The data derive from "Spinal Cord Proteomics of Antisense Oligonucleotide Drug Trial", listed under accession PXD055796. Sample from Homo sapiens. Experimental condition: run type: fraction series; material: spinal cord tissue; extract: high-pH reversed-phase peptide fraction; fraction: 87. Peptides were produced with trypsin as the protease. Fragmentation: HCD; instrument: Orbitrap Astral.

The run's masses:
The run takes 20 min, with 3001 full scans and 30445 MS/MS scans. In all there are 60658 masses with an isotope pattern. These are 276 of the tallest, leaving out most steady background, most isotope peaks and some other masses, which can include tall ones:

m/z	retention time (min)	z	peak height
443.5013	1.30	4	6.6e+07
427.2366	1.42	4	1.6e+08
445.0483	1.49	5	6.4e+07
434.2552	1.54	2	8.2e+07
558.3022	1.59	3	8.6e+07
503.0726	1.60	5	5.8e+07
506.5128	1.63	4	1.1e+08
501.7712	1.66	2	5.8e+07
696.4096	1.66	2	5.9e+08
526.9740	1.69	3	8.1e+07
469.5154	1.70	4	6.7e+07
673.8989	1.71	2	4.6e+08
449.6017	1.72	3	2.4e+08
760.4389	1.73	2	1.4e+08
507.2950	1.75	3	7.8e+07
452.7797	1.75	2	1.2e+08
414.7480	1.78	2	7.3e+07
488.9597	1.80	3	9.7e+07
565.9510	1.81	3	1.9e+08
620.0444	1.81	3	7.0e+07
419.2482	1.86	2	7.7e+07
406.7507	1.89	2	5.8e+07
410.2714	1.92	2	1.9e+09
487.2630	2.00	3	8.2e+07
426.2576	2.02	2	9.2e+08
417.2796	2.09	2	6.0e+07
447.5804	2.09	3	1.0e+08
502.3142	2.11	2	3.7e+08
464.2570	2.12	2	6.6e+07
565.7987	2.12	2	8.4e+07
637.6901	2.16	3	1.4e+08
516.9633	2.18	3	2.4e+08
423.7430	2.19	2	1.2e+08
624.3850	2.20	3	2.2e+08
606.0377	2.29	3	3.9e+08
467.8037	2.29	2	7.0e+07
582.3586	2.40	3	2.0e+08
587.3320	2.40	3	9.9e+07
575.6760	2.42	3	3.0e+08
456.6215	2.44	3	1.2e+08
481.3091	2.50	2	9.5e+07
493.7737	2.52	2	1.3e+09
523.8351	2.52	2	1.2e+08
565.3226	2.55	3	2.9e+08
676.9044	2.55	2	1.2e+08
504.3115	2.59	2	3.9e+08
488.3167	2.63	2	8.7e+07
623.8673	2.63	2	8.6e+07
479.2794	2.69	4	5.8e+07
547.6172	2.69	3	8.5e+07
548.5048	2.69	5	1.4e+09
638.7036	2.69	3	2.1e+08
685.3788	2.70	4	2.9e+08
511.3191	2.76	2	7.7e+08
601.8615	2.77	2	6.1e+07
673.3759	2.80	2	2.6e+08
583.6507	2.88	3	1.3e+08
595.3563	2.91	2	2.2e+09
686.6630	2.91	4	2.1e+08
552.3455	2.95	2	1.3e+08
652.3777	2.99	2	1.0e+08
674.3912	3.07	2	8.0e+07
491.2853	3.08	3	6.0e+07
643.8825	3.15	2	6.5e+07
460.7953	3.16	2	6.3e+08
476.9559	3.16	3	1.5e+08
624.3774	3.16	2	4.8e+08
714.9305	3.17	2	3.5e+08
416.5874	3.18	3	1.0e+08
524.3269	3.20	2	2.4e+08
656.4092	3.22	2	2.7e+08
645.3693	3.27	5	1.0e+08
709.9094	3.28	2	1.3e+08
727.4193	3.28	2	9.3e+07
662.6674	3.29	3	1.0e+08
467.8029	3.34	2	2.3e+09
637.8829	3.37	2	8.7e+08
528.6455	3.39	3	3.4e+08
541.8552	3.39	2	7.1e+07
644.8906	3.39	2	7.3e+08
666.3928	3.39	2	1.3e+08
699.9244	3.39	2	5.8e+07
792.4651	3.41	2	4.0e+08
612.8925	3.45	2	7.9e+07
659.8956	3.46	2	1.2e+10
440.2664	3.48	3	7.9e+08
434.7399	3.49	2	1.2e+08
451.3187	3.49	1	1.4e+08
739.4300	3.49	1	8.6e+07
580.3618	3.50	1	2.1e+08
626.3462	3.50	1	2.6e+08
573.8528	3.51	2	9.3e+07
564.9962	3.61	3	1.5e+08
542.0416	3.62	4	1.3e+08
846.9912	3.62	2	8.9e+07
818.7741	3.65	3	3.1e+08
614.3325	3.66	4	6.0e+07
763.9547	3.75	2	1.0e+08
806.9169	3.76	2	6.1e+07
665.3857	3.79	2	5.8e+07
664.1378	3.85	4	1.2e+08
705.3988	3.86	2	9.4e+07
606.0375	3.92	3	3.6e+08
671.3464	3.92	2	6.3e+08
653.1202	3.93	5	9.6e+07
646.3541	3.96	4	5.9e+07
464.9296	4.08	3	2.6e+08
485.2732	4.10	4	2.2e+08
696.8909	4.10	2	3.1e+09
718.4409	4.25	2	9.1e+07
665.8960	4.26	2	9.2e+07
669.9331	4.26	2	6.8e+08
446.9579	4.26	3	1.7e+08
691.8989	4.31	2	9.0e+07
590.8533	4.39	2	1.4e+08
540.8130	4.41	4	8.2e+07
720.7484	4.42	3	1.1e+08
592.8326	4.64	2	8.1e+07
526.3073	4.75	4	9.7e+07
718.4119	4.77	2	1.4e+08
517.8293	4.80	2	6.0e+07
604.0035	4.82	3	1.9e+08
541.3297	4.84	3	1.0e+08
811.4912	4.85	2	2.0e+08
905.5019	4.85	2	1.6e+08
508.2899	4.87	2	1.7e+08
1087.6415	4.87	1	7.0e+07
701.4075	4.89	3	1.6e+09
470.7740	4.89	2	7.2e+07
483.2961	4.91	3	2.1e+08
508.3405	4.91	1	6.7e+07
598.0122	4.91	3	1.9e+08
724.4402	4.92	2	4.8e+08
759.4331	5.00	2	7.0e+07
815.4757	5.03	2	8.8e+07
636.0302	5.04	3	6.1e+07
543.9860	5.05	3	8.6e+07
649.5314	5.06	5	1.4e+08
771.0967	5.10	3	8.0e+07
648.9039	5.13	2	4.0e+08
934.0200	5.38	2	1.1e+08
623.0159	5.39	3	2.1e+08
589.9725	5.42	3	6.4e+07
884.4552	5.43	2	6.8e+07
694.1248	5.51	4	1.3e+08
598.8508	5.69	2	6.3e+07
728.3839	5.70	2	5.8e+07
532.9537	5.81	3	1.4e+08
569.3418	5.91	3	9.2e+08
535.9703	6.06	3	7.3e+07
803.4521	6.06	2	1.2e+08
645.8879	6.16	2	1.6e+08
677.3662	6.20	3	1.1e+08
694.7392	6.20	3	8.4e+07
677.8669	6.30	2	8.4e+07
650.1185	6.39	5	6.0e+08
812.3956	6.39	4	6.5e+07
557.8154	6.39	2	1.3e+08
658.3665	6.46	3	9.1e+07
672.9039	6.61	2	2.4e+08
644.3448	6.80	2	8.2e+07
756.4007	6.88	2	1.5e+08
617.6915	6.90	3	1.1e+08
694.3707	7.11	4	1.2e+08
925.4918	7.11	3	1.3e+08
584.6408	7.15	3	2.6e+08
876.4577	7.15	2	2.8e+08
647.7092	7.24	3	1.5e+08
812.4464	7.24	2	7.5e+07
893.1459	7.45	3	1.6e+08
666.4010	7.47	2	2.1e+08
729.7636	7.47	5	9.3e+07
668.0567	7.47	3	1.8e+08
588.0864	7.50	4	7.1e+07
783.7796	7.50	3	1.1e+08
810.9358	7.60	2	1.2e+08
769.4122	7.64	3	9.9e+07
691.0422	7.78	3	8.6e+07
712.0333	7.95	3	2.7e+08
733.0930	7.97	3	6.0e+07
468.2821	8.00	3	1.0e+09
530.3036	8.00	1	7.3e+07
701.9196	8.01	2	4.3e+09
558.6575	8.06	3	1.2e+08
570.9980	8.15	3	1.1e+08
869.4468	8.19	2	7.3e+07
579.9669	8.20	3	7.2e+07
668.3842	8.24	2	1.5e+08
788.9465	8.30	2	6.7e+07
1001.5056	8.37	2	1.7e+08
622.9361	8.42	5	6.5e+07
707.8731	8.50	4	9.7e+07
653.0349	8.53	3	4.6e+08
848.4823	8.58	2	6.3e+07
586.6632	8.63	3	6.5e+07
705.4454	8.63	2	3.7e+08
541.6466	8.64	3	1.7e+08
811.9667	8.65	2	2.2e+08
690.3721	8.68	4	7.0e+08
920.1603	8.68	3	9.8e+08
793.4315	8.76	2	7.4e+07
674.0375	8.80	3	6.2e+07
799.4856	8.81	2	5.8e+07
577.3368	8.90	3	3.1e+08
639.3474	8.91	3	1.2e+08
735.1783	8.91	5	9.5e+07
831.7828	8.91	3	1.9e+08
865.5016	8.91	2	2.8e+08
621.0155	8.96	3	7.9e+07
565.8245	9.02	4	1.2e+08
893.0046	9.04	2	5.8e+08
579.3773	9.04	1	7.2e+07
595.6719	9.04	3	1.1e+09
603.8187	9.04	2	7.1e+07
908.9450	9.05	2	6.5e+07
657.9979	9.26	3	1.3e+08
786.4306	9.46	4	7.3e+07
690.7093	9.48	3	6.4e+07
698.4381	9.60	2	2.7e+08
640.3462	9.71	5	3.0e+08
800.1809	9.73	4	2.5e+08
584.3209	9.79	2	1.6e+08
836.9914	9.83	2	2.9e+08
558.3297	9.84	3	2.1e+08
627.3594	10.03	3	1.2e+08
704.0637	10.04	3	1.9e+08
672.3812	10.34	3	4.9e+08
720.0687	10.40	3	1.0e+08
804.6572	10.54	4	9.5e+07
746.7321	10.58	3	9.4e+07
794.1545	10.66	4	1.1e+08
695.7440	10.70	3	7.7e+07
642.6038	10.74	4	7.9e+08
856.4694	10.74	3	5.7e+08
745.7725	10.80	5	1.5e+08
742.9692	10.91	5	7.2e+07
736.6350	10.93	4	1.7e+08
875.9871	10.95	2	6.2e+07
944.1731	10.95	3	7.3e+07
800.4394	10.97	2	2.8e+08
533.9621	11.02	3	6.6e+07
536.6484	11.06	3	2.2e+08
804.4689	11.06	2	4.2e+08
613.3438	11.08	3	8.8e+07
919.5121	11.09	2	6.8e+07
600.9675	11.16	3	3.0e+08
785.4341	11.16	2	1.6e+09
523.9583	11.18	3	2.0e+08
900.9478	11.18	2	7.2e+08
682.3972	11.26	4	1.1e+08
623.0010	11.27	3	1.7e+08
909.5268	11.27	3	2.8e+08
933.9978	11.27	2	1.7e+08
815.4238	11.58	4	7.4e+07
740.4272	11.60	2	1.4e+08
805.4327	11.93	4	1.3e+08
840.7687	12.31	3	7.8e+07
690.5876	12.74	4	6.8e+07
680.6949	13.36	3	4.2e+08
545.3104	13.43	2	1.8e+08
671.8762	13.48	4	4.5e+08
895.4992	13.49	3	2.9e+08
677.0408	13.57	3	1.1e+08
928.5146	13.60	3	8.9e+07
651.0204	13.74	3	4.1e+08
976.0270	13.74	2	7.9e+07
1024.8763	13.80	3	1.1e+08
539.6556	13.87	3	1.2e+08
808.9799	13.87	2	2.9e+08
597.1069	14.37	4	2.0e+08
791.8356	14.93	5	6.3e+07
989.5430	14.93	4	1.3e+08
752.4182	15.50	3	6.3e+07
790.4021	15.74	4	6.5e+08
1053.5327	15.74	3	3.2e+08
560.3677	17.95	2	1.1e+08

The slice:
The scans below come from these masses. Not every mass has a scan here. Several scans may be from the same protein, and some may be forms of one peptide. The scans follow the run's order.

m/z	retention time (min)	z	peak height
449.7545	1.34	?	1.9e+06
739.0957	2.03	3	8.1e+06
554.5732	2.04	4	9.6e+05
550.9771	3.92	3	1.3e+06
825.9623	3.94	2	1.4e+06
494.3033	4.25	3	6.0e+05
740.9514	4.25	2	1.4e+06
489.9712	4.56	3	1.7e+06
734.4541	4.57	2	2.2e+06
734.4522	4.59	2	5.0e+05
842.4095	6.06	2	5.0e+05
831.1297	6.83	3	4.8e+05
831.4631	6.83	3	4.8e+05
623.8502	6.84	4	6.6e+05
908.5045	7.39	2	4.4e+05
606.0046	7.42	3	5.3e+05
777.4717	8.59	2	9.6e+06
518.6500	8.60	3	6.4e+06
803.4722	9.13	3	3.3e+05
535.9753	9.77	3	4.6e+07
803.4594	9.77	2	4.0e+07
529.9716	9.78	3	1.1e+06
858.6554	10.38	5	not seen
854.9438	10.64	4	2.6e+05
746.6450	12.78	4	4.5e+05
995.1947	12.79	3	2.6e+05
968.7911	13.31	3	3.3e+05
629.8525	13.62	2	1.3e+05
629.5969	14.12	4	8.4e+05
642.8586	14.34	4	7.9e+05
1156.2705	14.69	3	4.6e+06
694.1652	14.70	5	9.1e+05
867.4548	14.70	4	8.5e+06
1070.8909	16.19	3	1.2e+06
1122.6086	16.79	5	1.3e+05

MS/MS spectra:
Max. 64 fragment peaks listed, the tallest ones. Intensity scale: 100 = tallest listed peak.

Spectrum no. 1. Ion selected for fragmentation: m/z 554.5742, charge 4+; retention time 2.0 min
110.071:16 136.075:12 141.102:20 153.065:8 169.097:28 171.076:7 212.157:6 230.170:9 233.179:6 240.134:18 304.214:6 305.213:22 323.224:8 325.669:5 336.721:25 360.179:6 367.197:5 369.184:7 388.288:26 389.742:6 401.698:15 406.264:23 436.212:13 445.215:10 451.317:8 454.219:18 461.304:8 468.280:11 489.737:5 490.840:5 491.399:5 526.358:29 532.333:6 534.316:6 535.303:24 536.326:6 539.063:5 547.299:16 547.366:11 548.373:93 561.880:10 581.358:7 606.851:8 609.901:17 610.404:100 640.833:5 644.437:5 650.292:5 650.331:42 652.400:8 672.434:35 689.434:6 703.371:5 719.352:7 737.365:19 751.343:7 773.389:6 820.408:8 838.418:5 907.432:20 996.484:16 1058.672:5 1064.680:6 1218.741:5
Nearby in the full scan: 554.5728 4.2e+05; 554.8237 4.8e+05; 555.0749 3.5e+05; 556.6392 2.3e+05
Peak labels:
451.317,y1
548.373,y2
490.840,y3^2
526.358,y4^2
561.880,y5^2
610.404,y6^2
689.434,y8^2
406.264,b1
535.303,b2
650.331,b3
737.365,b4
838.418,b5
996.484,b7
719.352,b4-H2O
820.408,b5-H2O
907.432,b6-H2O
141.102,int. AP-CO
169.097,int. AP
240.134,int. APA
672.434,int. PAAK[TMTpro]
305.213,cleaved tag
Sequence: [TMTpro]-TEN[Deamidated]STSAPAAK[TMTpro]PK[TMTpro]
P(correct): 0.99

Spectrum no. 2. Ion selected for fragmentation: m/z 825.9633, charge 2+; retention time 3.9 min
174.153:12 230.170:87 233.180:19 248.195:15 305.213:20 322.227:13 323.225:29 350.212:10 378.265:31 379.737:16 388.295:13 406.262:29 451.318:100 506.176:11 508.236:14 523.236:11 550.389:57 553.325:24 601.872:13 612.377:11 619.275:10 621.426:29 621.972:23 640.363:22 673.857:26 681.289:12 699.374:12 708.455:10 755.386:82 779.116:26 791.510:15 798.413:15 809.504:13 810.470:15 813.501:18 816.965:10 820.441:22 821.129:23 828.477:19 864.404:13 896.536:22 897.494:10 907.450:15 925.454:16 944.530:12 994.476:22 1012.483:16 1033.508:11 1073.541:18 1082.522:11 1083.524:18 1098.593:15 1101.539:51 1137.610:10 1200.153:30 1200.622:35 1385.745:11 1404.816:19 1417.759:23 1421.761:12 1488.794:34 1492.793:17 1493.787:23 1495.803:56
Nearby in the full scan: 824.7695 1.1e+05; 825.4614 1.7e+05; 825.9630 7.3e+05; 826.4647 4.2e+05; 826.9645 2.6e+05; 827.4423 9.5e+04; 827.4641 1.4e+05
Peak labels:
451.318,y1
550.389,y2
621.426,y3
708.455,y4
809.504,y5
896.536,y6
1098.593,y8
406.262,b1
553.325,b2
640.363,b3
755.386,b4
1101.539,b8
925.454,b6-H2O
1012.483,b7-H2O
1083.524,b8-H2O
378.265,a1
1073.541,a8
816.965,parent-H2O^2
305.213,cleaved tag
Sequence: [TMTpro]-TFSDSTSAVK[TMTpro]
P(correct): 0.99

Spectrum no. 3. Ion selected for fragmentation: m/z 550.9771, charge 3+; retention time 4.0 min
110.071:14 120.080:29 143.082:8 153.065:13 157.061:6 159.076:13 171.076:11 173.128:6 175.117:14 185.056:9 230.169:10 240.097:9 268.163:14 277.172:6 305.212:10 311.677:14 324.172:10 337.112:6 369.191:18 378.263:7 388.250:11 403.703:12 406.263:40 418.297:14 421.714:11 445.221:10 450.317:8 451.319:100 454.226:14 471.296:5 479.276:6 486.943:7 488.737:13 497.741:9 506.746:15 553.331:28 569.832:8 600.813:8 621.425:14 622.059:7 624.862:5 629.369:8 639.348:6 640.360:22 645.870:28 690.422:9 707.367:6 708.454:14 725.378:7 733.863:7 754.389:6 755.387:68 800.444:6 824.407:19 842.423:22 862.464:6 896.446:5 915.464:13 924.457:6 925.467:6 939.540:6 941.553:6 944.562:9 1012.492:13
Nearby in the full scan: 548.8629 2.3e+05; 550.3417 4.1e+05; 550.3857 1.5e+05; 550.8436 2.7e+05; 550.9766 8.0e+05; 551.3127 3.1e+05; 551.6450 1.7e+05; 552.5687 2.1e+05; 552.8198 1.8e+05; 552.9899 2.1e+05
The same neutral mass as scan 2, at another charge and at about the same time. Shared peaks include that scan's b1, b2, b3, b4, y1, y3 and y4.
Peak labels:
451.319,y1
621.425,y3
708.454,y4
406.263,b1
553.331,b2
640.360,b3
755.387,b4
842.423,b5
824.407,b5-H2O
925.467,b6-H2O
1012.492,b7-H2O
378.263,a1
159.076,int. SA
120.080,imm(F)
305.212,cleaved tag
Sequence: [TMTpro]-TFSDSTSAVK[TMTpro]
P(correct): 0.99

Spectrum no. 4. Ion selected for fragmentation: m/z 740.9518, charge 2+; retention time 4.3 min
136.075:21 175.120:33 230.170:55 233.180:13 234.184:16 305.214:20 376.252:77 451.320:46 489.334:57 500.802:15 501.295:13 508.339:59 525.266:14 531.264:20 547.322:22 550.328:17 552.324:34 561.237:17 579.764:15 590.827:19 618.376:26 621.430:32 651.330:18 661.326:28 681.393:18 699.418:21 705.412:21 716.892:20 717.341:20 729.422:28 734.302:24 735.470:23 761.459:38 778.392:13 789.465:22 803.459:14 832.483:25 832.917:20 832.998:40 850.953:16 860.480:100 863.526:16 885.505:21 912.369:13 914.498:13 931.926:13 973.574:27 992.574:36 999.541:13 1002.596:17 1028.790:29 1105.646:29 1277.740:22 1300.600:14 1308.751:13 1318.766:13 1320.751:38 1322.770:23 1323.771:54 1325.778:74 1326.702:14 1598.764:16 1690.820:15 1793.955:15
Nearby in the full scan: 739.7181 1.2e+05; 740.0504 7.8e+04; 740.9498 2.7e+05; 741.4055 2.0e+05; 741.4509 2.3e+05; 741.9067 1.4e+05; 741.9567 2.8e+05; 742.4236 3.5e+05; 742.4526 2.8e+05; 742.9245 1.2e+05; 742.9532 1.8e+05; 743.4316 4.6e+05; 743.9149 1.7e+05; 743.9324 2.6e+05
Peak labels:
451.320,y1
508.339,y2
621.430,y3
735.470,y4
863.526,y5
992.574,y6
1105.646,y7
376.252,b1
489.334,b2
618.376,b3
860.480,b5
973.574,b6
729.422,b4-NH3
832.483,a5
305.214,cleaved tag
Sequence: [TMTpro]-AIEQNLGK[TMTpro]
P(correct): 0.99

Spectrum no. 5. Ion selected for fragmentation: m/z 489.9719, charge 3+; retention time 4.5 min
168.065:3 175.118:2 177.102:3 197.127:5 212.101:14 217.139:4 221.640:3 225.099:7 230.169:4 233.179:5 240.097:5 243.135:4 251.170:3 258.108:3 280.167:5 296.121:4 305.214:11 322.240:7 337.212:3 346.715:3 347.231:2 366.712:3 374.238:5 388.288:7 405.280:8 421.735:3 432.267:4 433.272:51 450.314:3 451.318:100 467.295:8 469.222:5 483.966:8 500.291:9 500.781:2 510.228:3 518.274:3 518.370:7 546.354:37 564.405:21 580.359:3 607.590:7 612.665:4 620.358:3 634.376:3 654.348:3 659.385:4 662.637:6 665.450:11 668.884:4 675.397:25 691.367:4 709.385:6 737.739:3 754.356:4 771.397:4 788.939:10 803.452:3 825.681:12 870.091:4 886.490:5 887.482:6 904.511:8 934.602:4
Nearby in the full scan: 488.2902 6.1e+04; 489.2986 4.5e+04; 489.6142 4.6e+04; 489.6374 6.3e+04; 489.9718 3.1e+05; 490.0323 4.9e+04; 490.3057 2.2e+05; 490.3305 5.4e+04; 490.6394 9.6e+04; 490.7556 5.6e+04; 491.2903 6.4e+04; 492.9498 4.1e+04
Peak labels:
451.318,y1
564.405,y2
665.450,y3
433.272,b1
546.354,b2
675.397,b3
803.452,b4
904.511,b5
886.490,b5-H2O
887.482,b5-NH3
405.280,a1
483.966,parent-H2O^3
240.097,int. EQ-H2O
243.135,int. LE
258.108,int. EQ
305.214,cleaved tag
Sequence: [TMTpro]-QLEQTLK[TMTpro]
P(correct): 0.98

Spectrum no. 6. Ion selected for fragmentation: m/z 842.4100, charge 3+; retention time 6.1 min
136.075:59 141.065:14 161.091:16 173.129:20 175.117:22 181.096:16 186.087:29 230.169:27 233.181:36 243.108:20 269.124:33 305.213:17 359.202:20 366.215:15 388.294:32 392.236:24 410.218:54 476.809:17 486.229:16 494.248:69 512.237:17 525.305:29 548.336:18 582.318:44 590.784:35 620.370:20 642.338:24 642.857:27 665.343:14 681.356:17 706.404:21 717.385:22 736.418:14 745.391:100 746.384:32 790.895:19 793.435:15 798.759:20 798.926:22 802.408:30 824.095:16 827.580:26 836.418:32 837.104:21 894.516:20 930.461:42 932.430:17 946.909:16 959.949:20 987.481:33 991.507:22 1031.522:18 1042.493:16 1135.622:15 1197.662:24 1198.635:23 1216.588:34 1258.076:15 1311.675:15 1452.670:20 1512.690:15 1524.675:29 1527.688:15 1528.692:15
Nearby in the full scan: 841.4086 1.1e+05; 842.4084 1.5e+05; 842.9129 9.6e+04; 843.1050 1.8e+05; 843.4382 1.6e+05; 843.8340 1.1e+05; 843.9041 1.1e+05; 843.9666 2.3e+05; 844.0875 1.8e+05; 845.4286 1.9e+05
Peak labels: -
Sequence: unknown

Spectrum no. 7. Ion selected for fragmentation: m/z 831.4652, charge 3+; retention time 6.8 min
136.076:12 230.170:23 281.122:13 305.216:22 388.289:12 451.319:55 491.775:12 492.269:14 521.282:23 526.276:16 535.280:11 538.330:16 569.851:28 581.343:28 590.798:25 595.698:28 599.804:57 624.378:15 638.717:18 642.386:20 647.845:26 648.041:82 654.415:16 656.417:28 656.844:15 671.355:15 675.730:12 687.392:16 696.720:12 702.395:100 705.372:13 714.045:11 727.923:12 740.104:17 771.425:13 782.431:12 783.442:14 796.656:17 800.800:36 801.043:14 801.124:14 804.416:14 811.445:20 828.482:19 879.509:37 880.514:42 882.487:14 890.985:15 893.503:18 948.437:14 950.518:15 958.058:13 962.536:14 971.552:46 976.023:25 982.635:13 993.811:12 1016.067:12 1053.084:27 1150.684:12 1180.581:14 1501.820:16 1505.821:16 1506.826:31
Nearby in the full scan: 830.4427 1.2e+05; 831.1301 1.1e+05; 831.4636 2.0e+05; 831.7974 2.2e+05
Peak labels:
451.319,y1
783.442,y12^2
642.386,b3
771.425,b4
491.775,b7^2
535.280,b8^2
599.804,b9^2
804.416,b14^2
624.378,b3-H2O
526.276,b8-H2O^2
1180.581,b9-H2O
590.798,b9-H2O^2
136.076,imm(Y)
Sequence: [TMTpro]-LSHEGPGSELPAGALYRK[TMTpro] with an M+2 precursor
P(correct): 0.60

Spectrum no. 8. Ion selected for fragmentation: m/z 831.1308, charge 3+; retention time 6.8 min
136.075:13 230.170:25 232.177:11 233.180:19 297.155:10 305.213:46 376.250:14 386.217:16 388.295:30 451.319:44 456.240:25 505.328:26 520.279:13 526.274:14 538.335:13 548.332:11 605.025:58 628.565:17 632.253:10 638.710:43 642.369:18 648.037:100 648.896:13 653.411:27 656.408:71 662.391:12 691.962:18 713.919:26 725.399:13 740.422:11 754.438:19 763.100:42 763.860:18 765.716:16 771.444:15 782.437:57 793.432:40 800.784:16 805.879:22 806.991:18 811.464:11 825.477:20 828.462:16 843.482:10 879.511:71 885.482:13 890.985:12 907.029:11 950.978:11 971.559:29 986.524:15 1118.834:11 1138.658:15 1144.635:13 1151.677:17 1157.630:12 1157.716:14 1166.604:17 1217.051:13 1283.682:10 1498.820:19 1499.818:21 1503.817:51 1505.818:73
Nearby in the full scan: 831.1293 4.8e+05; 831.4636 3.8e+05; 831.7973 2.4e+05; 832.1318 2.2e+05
Peak labels: -
Sequence: unidentified

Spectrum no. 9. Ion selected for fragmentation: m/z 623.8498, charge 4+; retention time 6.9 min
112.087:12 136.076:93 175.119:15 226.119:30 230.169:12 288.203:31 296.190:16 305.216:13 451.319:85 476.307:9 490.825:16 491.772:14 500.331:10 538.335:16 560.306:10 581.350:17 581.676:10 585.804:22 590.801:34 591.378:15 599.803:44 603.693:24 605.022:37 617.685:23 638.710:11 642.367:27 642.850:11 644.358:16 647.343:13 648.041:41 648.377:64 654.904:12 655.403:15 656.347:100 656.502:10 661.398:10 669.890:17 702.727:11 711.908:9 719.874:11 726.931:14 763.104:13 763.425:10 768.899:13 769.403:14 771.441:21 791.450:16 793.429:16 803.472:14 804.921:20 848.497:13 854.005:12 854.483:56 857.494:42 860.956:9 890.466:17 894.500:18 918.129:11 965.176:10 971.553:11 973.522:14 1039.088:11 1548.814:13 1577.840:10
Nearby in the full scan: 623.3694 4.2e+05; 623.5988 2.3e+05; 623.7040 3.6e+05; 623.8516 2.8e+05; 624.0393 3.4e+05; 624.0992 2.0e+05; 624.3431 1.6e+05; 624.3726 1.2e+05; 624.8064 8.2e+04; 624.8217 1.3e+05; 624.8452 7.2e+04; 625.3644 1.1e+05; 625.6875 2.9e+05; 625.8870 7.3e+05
Peak labels: -
Sequence: unknown

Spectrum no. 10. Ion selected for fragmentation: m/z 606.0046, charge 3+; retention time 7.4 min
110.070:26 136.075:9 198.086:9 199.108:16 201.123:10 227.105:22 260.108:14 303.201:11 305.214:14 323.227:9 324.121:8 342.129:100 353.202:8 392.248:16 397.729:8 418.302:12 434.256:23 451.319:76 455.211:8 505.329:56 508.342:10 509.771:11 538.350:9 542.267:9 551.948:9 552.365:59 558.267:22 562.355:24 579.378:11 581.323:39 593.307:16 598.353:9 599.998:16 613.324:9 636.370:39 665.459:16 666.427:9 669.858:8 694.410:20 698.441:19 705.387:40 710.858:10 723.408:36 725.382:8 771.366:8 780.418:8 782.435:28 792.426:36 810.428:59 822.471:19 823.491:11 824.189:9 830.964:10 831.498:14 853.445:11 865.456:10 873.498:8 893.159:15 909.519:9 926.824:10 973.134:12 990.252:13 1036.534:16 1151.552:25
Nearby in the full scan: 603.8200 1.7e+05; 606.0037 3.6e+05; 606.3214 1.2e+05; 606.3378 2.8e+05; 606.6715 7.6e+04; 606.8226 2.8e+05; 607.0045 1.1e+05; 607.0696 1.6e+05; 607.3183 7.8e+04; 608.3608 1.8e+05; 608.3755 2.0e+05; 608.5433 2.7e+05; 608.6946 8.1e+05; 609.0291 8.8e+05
Peak labels:
451.319,y1
552.365,y2
665.459,y3
909.519,y5
392.248,b1
505.329,b2
636.370,b3
723.408,b4
810.428,b5
1036.534,b7
1151.552,b8
705.387,b4-H2O
792.426,b5-H2O
782.435,a5
599.998,parent-H2O^3
324.121,int. PED-H2O
342.129,int. PED
455.211,int. PEDL
305.214,cleaved tag
Sequence: [TMTpro]-SLMSSPEDLTK[TMTpro]
P(correct): 0.99

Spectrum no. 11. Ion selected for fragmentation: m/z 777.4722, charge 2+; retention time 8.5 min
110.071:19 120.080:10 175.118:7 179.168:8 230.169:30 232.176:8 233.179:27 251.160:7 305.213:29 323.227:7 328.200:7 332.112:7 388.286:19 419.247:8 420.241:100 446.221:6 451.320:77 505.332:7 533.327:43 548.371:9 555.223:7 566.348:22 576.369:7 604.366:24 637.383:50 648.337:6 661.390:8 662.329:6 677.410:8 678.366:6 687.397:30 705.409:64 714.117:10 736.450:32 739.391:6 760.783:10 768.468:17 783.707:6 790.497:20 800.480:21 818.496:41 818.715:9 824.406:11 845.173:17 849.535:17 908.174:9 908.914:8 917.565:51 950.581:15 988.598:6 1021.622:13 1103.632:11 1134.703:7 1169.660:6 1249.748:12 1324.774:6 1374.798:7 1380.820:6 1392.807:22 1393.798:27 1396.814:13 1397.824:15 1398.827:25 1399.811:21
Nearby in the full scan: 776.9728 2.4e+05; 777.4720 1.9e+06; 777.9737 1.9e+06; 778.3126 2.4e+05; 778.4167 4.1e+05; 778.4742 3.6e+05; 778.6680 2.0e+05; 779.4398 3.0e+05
Peak labels:
451.320,y1
566.348,y2
637.383,y3
736.450,y4
849.535,y5
950.581,y6
1021.622,y7
1134.703,y8
420.241,b1
533.327,b2
604.366,b3
705.409,b4
818.496,b5
917.565,b6
988.598,b7
1103.632,b8
687.397,b4-H2O
800.480,b5-H2O
505.332,a2
576.369,a3
677.410,a4
790.497,a5
768.468,parent-H2O^2
305.213,cleaved tag
Sequence: [TMTpro]-DIATIVADK[TMTpro]
P(correct): 0.99

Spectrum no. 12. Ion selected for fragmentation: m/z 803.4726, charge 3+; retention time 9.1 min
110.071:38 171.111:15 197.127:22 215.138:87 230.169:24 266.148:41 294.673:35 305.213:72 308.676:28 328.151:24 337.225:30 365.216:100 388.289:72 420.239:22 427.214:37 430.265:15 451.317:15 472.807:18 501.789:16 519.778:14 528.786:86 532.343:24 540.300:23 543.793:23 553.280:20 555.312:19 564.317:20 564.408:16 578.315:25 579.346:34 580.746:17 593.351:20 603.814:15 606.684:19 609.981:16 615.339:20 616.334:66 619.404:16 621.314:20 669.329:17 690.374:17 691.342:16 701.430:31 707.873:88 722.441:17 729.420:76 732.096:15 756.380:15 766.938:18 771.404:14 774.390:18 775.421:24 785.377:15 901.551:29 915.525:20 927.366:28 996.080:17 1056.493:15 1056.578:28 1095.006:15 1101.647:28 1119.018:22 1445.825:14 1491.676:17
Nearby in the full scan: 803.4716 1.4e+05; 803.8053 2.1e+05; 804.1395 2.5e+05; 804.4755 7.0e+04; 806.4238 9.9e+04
Peak labels:
215.138,y2
579.346,y6
616.334,b3
308.676,b3^2
729.420,b4
365.216,b4^2
1056.578,b7
528.786,b7^2
578.315,b8^2
915.525,b11^2
197.127,y2-H2O
519.778,b7-H2O^2
690.374,b10-H2O^2
266.148,int. PPA
328.151,int. PTE
427.214,int. PTEV
540.300,int. PTEVI
110.071,imm(H)
305.213,cleaved tag
Sequence: [TMTpro]-SSHLPTEVIEK[TMTpro]PPAVPV
P(correct): 0.55

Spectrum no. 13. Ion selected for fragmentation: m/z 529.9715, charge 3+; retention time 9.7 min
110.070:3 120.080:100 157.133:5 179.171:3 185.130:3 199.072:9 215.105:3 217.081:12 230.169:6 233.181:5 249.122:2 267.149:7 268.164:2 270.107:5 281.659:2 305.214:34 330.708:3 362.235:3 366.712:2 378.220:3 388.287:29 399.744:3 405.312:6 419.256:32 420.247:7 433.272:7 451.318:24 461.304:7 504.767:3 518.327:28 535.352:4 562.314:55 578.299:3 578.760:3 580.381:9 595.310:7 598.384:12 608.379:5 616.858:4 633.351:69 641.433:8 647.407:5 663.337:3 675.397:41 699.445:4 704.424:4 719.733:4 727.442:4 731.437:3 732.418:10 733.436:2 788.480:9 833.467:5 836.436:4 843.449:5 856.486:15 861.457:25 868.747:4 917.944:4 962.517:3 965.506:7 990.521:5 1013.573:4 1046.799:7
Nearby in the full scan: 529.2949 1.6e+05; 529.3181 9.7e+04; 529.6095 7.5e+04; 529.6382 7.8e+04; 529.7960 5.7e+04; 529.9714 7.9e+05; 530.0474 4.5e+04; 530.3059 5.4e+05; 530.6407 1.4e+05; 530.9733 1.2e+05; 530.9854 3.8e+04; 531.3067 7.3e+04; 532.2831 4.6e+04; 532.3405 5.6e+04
Peak labels: -
Sequence: no confident match

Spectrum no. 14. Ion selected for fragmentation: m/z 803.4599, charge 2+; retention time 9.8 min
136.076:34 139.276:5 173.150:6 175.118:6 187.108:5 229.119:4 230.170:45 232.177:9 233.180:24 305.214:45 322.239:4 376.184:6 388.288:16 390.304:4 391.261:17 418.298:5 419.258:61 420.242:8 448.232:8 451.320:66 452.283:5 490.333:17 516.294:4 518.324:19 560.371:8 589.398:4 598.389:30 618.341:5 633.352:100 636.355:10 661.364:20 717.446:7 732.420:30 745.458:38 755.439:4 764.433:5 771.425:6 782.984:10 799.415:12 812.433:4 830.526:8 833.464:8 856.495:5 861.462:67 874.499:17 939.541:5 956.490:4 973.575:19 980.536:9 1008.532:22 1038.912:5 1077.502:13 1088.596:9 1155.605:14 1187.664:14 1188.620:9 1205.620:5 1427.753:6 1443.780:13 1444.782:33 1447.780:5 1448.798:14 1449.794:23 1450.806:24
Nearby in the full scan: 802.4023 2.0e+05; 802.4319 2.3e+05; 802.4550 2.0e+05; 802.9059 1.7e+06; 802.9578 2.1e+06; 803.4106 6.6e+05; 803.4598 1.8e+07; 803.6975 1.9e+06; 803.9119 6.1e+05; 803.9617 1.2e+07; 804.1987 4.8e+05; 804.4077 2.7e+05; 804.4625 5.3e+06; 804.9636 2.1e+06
Peak labels:
451.320,y1
598.389,y2
745.458,y3
874.499,y4
973.575,y5
1088.596,y6
1187.664,y7
419.258,b1
518.324,b2
633.352,b3
732.420,b4
861.462,b5
1008.532,b6
1155.605,b7
856.495,y4-H2O
391.261,a1
490.333,a2
833.464,a5
980.536,a6
229.119,int. VE
376.184,int. VEF
305.214,cleaved tag
Sequence: [TMTpro]-NVDVEFFK[TMTpro]
P(correct): 0.99

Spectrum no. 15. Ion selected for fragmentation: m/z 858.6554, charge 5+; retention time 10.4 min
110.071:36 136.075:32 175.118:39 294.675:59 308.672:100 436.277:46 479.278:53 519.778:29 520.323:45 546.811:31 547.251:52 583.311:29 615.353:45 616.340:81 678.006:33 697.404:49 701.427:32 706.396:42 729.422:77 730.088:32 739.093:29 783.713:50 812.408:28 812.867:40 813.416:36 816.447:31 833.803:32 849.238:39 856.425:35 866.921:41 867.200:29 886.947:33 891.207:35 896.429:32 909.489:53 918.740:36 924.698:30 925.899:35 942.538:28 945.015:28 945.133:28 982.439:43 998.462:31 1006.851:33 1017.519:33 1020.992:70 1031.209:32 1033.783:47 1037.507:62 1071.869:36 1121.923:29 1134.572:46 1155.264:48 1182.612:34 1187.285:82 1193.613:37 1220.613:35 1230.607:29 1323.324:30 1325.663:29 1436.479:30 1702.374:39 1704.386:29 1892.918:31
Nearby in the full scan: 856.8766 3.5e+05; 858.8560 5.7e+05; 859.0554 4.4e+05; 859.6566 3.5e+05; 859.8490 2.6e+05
Peak labels:
175.118,y1
547.251,y4
583.311,y7^2
1037.507,y15^2
813.416,y19^3
1155.264,y25^3
479.278,b2
616.340,b3
308.672,b3^2
729.422,b4
706.396,b14^3
833.803,b18^3
519.778,b7-H2O^2
701.427,a4
110.071,imm(H)
Sequence: [TMTpro]-SSHLPTEVIEK[TMTpro]PPAVPVSFEFSDAK[TMTpro]DENER with a sodium ion in place of a proton (+21.982 Da); the site is not settled
P(correct): 0.40

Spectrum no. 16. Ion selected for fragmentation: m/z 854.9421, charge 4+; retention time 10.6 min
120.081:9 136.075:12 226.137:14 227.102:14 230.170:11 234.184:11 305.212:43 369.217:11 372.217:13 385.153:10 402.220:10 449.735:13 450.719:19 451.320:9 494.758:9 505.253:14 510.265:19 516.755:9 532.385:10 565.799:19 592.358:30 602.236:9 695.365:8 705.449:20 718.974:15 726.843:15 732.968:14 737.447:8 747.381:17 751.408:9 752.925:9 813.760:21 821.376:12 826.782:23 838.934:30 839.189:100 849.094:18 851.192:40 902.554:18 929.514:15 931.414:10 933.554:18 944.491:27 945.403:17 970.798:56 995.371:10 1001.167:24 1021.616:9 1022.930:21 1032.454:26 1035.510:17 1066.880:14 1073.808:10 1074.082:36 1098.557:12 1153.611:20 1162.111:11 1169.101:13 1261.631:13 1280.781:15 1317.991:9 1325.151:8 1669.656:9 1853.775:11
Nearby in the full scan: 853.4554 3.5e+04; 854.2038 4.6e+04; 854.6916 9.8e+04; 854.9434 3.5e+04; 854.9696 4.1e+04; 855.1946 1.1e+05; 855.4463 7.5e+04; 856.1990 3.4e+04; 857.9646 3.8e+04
Peak labels:
505.253,y4
747.381,y6
592.358,b3
705.449,b4
933.554,b6
732.968,b8^2
1162.111,b15^2
1153.611,b15-NH3^2
305.212,cleaved tag
Sequence: [TMTpro]-SSILLDVK[TMTpro]PWDDETDM[Oxidation]AQLEAC[Carbamidomethyl]VR with an M+1 precursor
P(correct): 0.70

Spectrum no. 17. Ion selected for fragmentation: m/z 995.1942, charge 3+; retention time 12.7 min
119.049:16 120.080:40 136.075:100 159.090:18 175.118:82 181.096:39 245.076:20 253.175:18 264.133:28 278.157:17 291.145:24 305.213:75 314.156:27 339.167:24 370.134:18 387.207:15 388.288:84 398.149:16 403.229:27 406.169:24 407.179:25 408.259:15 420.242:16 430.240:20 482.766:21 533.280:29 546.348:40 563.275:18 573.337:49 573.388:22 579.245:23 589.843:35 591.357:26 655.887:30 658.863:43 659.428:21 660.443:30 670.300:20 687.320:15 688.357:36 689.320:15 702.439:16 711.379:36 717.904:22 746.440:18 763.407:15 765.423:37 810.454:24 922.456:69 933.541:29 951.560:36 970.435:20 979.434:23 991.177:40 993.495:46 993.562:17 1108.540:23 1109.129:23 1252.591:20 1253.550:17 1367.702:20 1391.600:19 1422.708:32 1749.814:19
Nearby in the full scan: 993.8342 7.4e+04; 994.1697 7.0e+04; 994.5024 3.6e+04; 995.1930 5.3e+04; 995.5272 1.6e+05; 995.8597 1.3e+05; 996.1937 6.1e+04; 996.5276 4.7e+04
Peak labels:
175.118,y1
403.229,y3
573.337,y5
688.357,y6
922.456,y8
993.495,y9
1252.591,y11
1422.708,y13
406.169,b3
951.560,b5
933.541,b5-H2O
264.133,a2
136.075,imm(Y)
305.213,cleaved tag
Sequence: YQNLK[TMTpro]PIGSGAQGIVC[Carbamidomethyl]AAYDAVLDR
P(correct): 0.90

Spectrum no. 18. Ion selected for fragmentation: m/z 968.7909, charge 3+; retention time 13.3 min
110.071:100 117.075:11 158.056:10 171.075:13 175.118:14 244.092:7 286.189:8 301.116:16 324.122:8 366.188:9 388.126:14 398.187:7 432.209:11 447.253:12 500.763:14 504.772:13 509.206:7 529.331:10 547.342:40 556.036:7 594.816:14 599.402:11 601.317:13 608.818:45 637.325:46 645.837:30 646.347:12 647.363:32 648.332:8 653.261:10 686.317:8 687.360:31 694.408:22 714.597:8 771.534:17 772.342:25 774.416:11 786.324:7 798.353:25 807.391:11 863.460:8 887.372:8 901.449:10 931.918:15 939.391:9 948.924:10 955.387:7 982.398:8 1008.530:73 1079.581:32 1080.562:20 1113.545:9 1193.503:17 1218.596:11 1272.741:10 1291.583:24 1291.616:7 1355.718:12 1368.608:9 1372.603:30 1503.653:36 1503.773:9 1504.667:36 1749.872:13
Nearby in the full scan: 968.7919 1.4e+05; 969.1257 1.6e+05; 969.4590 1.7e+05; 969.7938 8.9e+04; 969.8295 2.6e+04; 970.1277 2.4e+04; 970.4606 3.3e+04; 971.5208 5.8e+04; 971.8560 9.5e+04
Peak labels:
175.118,y1
772.342,y6
887.372,y7
1291.583,y11
1503.653,y13
948.924,y17^2
547.342,b2
694.408,b3
1008.530,b6
1079.581,b7
608.818,b8^2
637.325,b9^2
807.391,b12^2
509.206,y8-NH3^2
529.331,b2-H2O
244.092,int. QD
110.071,imm(H)
1504.667,y13 M+1
Sequence: [TMTpro]-LEFAQDAHGQPDVSAFDFTSMMR
P(correct): 0.99

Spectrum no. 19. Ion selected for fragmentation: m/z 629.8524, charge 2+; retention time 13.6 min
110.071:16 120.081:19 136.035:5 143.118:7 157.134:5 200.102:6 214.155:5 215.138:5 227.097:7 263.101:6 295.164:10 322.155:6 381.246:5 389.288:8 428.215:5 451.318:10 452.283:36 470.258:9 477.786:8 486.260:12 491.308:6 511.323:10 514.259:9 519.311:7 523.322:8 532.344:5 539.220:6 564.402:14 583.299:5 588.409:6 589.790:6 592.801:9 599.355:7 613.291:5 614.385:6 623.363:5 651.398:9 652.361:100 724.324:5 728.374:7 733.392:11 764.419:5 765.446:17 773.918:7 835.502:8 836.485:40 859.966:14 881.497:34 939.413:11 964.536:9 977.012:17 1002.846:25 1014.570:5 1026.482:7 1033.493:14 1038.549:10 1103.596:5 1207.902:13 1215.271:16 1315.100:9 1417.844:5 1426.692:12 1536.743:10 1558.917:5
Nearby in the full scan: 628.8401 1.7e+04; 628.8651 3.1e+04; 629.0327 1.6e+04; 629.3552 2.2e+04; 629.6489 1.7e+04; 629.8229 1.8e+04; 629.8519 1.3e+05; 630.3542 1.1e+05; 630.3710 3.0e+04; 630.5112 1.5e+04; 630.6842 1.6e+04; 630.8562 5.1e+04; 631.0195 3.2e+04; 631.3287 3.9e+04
Peak labels:
295.164,y2
452.283,b1
523.322,b2
652.361,b3
765.446,b4
836.485,b5
964.536,b6
120.081,imm(F)
Sequence: [TMTpro]-FAELAQIY
P(correct): 0.98

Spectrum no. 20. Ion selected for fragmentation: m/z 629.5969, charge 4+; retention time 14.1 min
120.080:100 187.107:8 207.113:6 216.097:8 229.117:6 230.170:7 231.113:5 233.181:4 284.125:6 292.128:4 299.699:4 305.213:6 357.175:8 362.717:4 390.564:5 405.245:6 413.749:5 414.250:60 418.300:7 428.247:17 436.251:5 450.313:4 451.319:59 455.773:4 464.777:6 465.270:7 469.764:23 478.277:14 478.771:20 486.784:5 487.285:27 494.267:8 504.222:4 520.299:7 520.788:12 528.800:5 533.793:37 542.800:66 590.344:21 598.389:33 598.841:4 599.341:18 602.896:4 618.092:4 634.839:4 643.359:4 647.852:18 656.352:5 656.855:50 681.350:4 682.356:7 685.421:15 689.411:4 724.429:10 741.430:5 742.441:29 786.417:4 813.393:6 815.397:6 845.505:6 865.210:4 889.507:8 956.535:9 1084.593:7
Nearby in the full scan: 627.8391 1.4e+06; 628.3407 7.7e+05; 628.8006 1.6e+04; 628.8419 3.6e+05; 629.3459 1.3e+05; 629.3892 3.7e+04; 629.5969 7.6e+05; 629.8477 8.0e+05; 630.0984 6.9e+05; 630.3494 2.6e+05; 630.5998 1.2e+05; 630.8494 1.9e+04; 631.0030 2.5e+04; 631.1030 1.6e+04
Peak labels:
451.319,y1
598.389,y2
299.699,y2^2
685.421,y3
742.441,y4
889.507,y5
418.300,b1
590.344,b3
689.411,b4
956.535,b7
1084.593,b8
724.429,y4-H2O
362.717,y4-H2O^2
436.251,y5-H2O^2
284.125,int. DVS[Dehydrated]
292.128,int. FGS
357.175,int. QID
120.080,imm(F)
305.213,cleaved tag
Sequence: [TMTpro]-LGDVS[Dehydrated]PTQIDVSQFGSFK[TMTpro]
P(correct): 0.70
Close rivals: [TMTpro]-LGDVSPT[Dehydrated]QIDVSQFGSFK[TMTpro] 0.15
The peaks do not settle the modification site.

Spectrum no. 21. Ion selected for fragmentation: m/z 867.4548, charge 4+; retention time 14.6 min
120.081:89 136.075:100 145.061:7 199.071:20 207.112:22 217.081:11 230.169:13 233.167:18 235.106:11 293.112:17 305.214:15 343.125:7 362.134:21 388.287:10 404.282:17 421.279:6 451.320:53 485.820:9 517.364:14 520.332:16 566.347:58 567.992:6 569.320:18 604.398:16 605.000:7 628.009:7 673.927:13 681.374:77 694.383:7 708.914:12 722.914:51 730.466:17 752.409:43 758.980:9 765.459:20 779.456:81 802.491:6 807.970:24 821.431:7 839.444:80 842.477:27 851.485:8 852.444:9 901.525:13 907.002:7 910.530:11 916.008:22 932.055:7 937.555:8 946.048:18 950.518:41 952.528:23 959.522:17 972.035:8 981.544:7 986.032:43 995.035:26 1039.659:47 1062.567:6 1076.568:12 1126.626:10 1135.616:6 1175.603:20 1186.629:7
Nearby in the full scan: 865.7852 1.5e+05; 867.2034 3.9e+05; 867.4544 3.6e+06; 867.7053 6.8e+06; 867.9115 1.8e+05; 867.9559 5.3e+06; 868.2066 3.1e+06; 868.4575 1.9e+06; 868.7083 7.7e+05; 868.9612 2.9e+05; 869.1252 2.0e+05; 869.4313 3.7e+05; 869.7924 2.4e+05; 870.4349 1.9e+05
Peak labels:
451.320,y1
566.347,y2
681.374,y3
752.409,y4
839.444,y5
952.528,y6
1186.629,y8
404.282,b1
517.364,b2
604.398,b3
485.820,b6^2
569.320,b7^2
722.914,b10^2
779.456,b11^2
807.970,b12^2
851.485,b13^2
916.008,b14^2
959.522,b15^2
995.035,b16^2
1076.568,b17^2
821.431,y5-H2O
1039.659,b7-H3PO4
520.332,b7-H3PO4^2
673.927,b10-H3PO4^2
730.466,b11-H3PO4^2
758.980,b12-H3PO4^2
802.491,b13-H3PO4^2
842.477,b13-H2O^2
907.002,b14-H2O^2
910.530,b15-H3PO4^2
950.518,b15-H2O^2
946.048,b16-H3PO4^2
986.032,b16-H2O^2
1135.616,b19-H3PO4^2
1175.603,b19-H2O^2
145.061,int. GS
199.071,int. SE-H2O
207.112,int. AY-CO
217.081,int. SE
235.106,int. AY
293.112,int. YE
421.279,int. PPLI
120.081,imm(F)
136.075,imm(Y)
305.214,cleaved tag
Sequence: [TMTpro]-VLSPLRS[Phospho]PPLIGSESAYESFLSADDK[TMTpro]
P(correct): 0.95

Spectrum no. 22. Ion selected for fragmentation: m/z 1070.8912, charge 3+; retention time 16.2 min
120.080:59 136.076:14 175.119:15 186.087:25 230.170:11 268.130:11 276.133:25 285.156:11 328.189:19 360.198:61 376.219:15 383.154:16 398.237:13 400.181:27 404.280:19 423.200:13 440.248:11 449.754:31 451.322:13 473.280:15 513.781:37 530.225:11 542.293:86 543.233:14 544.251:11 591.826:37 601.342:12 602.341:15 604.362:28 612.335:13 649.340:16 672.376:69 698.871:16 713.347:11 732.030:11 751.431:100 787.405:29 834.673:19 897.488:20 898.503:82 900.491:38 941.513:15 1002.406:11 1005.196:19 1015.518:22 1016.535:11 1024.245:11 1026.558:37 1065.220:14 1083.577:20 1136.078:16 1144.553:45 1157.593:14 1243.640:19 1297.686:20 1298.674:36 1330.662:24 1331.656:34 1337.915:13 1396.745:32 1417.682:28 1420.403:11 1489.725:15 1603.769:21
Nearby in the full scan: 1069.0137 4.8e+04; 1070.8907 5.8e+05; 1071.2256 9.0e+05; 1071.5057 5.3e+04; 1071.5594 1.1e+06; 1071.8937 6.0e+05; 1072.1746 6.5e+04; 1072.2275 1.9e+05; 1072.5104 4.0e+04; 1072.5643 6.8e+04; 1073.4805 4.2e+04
Peak labels:
175.119,y1
360.198,y3
473.280,y4
601.342,y6
672.376,y7
787.405,y8
900.491,y9
1015.518,y10
1144.553,y11
1243.640,y12
1330.662,y13
1417.682,y14
404.280,b1
604.362,b3
751.431,b4
898.503,b5
1026.558,b6
1083.577,b7
1297.686,b9
1396.745,b10
1065.220,parent-NH3^3
186.087,int. QG
276.133,int. FQ
285.156,int. QGV
328.189,int. DVI
398.237,int. IVNA
400.181,int. QGVD
423.200,int. FFQ
120.080,imm(F)
1331.656,y13 M+1
Sequence: [TMTpro]-VAEFFQGVDVIVNASSVEDIDAGAIGQR
P(correct): 0.99

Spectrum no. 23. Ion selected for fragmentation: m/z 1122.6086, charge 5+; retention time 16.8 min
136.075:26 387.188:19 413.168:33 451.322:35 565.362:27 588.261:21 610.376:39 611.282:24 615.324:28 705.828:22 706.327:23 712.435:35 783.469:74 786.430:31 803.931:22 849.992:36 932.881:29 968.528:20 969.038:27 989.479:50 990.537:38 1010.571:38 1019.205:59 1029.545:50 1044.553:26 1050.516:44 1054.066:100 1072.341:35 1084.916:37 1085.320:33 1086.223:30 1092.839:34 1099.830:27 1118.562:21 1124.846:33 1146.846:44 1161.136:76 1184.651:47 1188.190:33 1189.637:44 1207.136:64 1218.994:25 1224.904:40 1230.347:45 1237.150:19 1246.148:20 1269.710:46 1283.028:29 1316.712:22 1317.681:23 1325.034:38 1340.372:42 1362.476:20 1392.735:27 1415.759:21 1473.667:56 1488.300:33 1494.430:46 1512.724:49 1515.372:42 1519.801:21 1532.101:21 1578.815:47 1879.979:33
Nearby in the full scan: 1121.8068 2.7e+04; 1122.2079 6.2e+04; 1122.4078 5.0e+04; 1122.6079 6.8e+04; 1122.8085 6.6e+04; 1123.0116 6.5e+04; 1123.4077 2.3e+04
Peak labels:
451.322,y1
565.362,y2
712.435,y3
783.469,y4
969.038,b11^2
Sequence: [TMTpro]-LQIQC[Carbamidomethyl]VVEDDK[TMTpro]VGTDLLEEEITK[TMTpro]FEEHVQSVDIAAFNK[TMTpro] with an M+3 precursor
P(correct): 0.60

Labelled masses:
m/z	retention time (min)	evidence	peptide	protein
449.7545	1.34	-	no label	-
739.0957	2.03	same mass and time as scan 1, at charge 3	[TMTpro]-TEN[Deamidated]STSAPAAK[TMTpro]PK[TMTpro]	H1-0
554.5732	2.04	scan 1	[TMTpro]-TEN[Deamidated]STSAPAAK[TMTpro]PK[TMTpro]	H1-0
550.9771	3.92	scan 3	[TMTpro]-TFSDSTSAVK[TMTpro]	MAP1B
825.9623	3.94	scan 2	[TMTpro]-TFSDSTSAVK[TMTpro]	MAP1B
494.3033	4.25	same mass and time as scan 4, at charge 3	[TMTpro]-AIEQNLGK[TMTpro]	MAP1B
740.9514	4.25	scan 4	[TMTpro]-AIEQNLGK[TMTpro]	MAP1B
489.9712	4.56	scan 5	[TMTpro]-QLEQTLK[TMTpro]	ARFIP1
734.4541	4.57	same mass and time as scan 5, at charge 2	[TMTpro]-QLEQTLK[TMTpro]	ARFIP1
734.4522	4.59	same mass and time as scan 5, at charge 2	[TMTpro]-QLEQTLK[TMTpro]	ARFIP1
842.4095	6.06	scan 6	no label	-
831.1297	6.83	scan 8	no label	-
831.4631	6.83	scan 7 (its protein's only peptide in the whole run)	[TMTpro]-LSHEGPGSELPAGALYRK[TMTpro] with an M+2 precursor (uncertain)	DCTN1, if the peptide is right (rests on one peptide)
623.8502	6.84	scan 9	no label	-
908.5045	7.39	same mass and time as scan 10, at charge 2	[TMTpro]-SLMSSPEDLTK[TMTpro]	MAP1B
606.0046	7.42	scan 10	[TMTpro]-SLMSSPEDLTK[TMTpro]	MAP1B
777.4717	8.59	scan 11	[TMTpro]-DIATIVADK[TMTpro]	SBDS
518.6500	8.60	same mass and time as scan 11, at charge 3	[TMTpro]-DIATIVADK[TMTpro]	SBDS
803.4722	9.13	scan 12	[TMTpro]-SSHLPTEVIEK[TMTpro]PPAVPV (uncertain)	MAP1B, if the peptide is right
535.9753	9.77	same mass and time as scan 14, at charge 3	[TMTpro]-NVDVEFFK[TMTpro]	MAP1B
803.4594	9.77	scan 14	[TMTpro]-NVDVEFFK[TMTpro]	MAP1B
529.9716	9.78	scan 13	no label	-
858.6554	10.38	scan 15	[TMTpro]-SSHLPTEVIEK[TMTpro]PPAVPVSFEFSDAK[TMTpro]DENER, carrying a sodium ion in place of a proton (+21.982 Da) at an undetermined site (only a guess)	MAP1B, if the peptide is right
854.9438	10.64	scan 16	[TMTpro]-SSILLDVK[TMTpro]PWDDETDM[Oxidation]AQLEAC[Carbamidomethyl]VR with an M+1 precursor (uncertain)	EEF1D, if the peptide is right
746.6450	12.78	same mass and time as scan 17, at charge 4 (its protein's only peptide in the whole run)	YQNLK[TMTpro]PIGSGAQGIVC[Carbamidomethyl]AAYDAVLDR	MAPK10 (rests on one peptide)
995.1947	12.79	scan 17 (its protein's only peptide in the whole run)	YQNLK[TMTpro]PIGSGAQGIVC[Carbamidomethyl]AAYDAVLDR	MAPK10 (rests on one peptide)
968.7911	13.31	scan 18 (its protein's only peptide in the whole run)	[TMTpro]-LEFAQDAHGQPDVSAFDFTSMMR	MICAL1 (rests on one peptide)
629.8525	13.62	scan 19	[TMTpro]-FAELAQIY	NIT2
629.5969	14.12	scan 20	[TMTpro]-LGDVS[Dehydrated]PTQIDVSQFGSFK[TMTpro] (site uncertain)	MAP1B
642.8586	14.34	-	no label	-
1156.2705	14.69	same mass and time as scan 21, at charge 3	[TMTpro]-VLSPLRS[Phospho]PPLIGSESAYESFLSADDK[TMTpro]	MAP1B
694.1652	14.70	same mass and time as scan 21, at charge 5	[TMTpro]-VLSPLRS[Phospho]PPLIGSESAYESFLSADDK[TMTpro]	MAP1B
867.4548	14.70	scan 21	[TMTpro]-VLSPLRS[Phospho]PPLIGSESAYESFLSADDK[TMTpro]	MAP1B
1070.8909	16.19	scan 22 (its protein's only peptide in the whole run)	[TMTpro]-VAEFFQGVDVIVNASSVEDIDAGAIGQR	DBN1 (rests on one peptide)
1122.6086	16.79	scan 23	[TMTpro]-LQIQC[Carbamidomethyl]VVEDDK[TMTpro]VGTDLLEEEITK[TMTpro]FEEHVQSVDIAAFNK[TMTpro] with an M+3 precursor (uncertain)	EEF1D, if the peptide is right

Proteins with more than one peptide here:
- Scans 2, 3, 4, 10, 14, 20 and 21: 6 peptides of Microtubule-associated protein 1B (MAP1B, P46821). These scans cover residues 828-838, 1394-1419, 1497-1514, 1799-1808, 2226-2233 and 2371-2378 of its 2468 residues. Scans 12 and 15 may belong here too.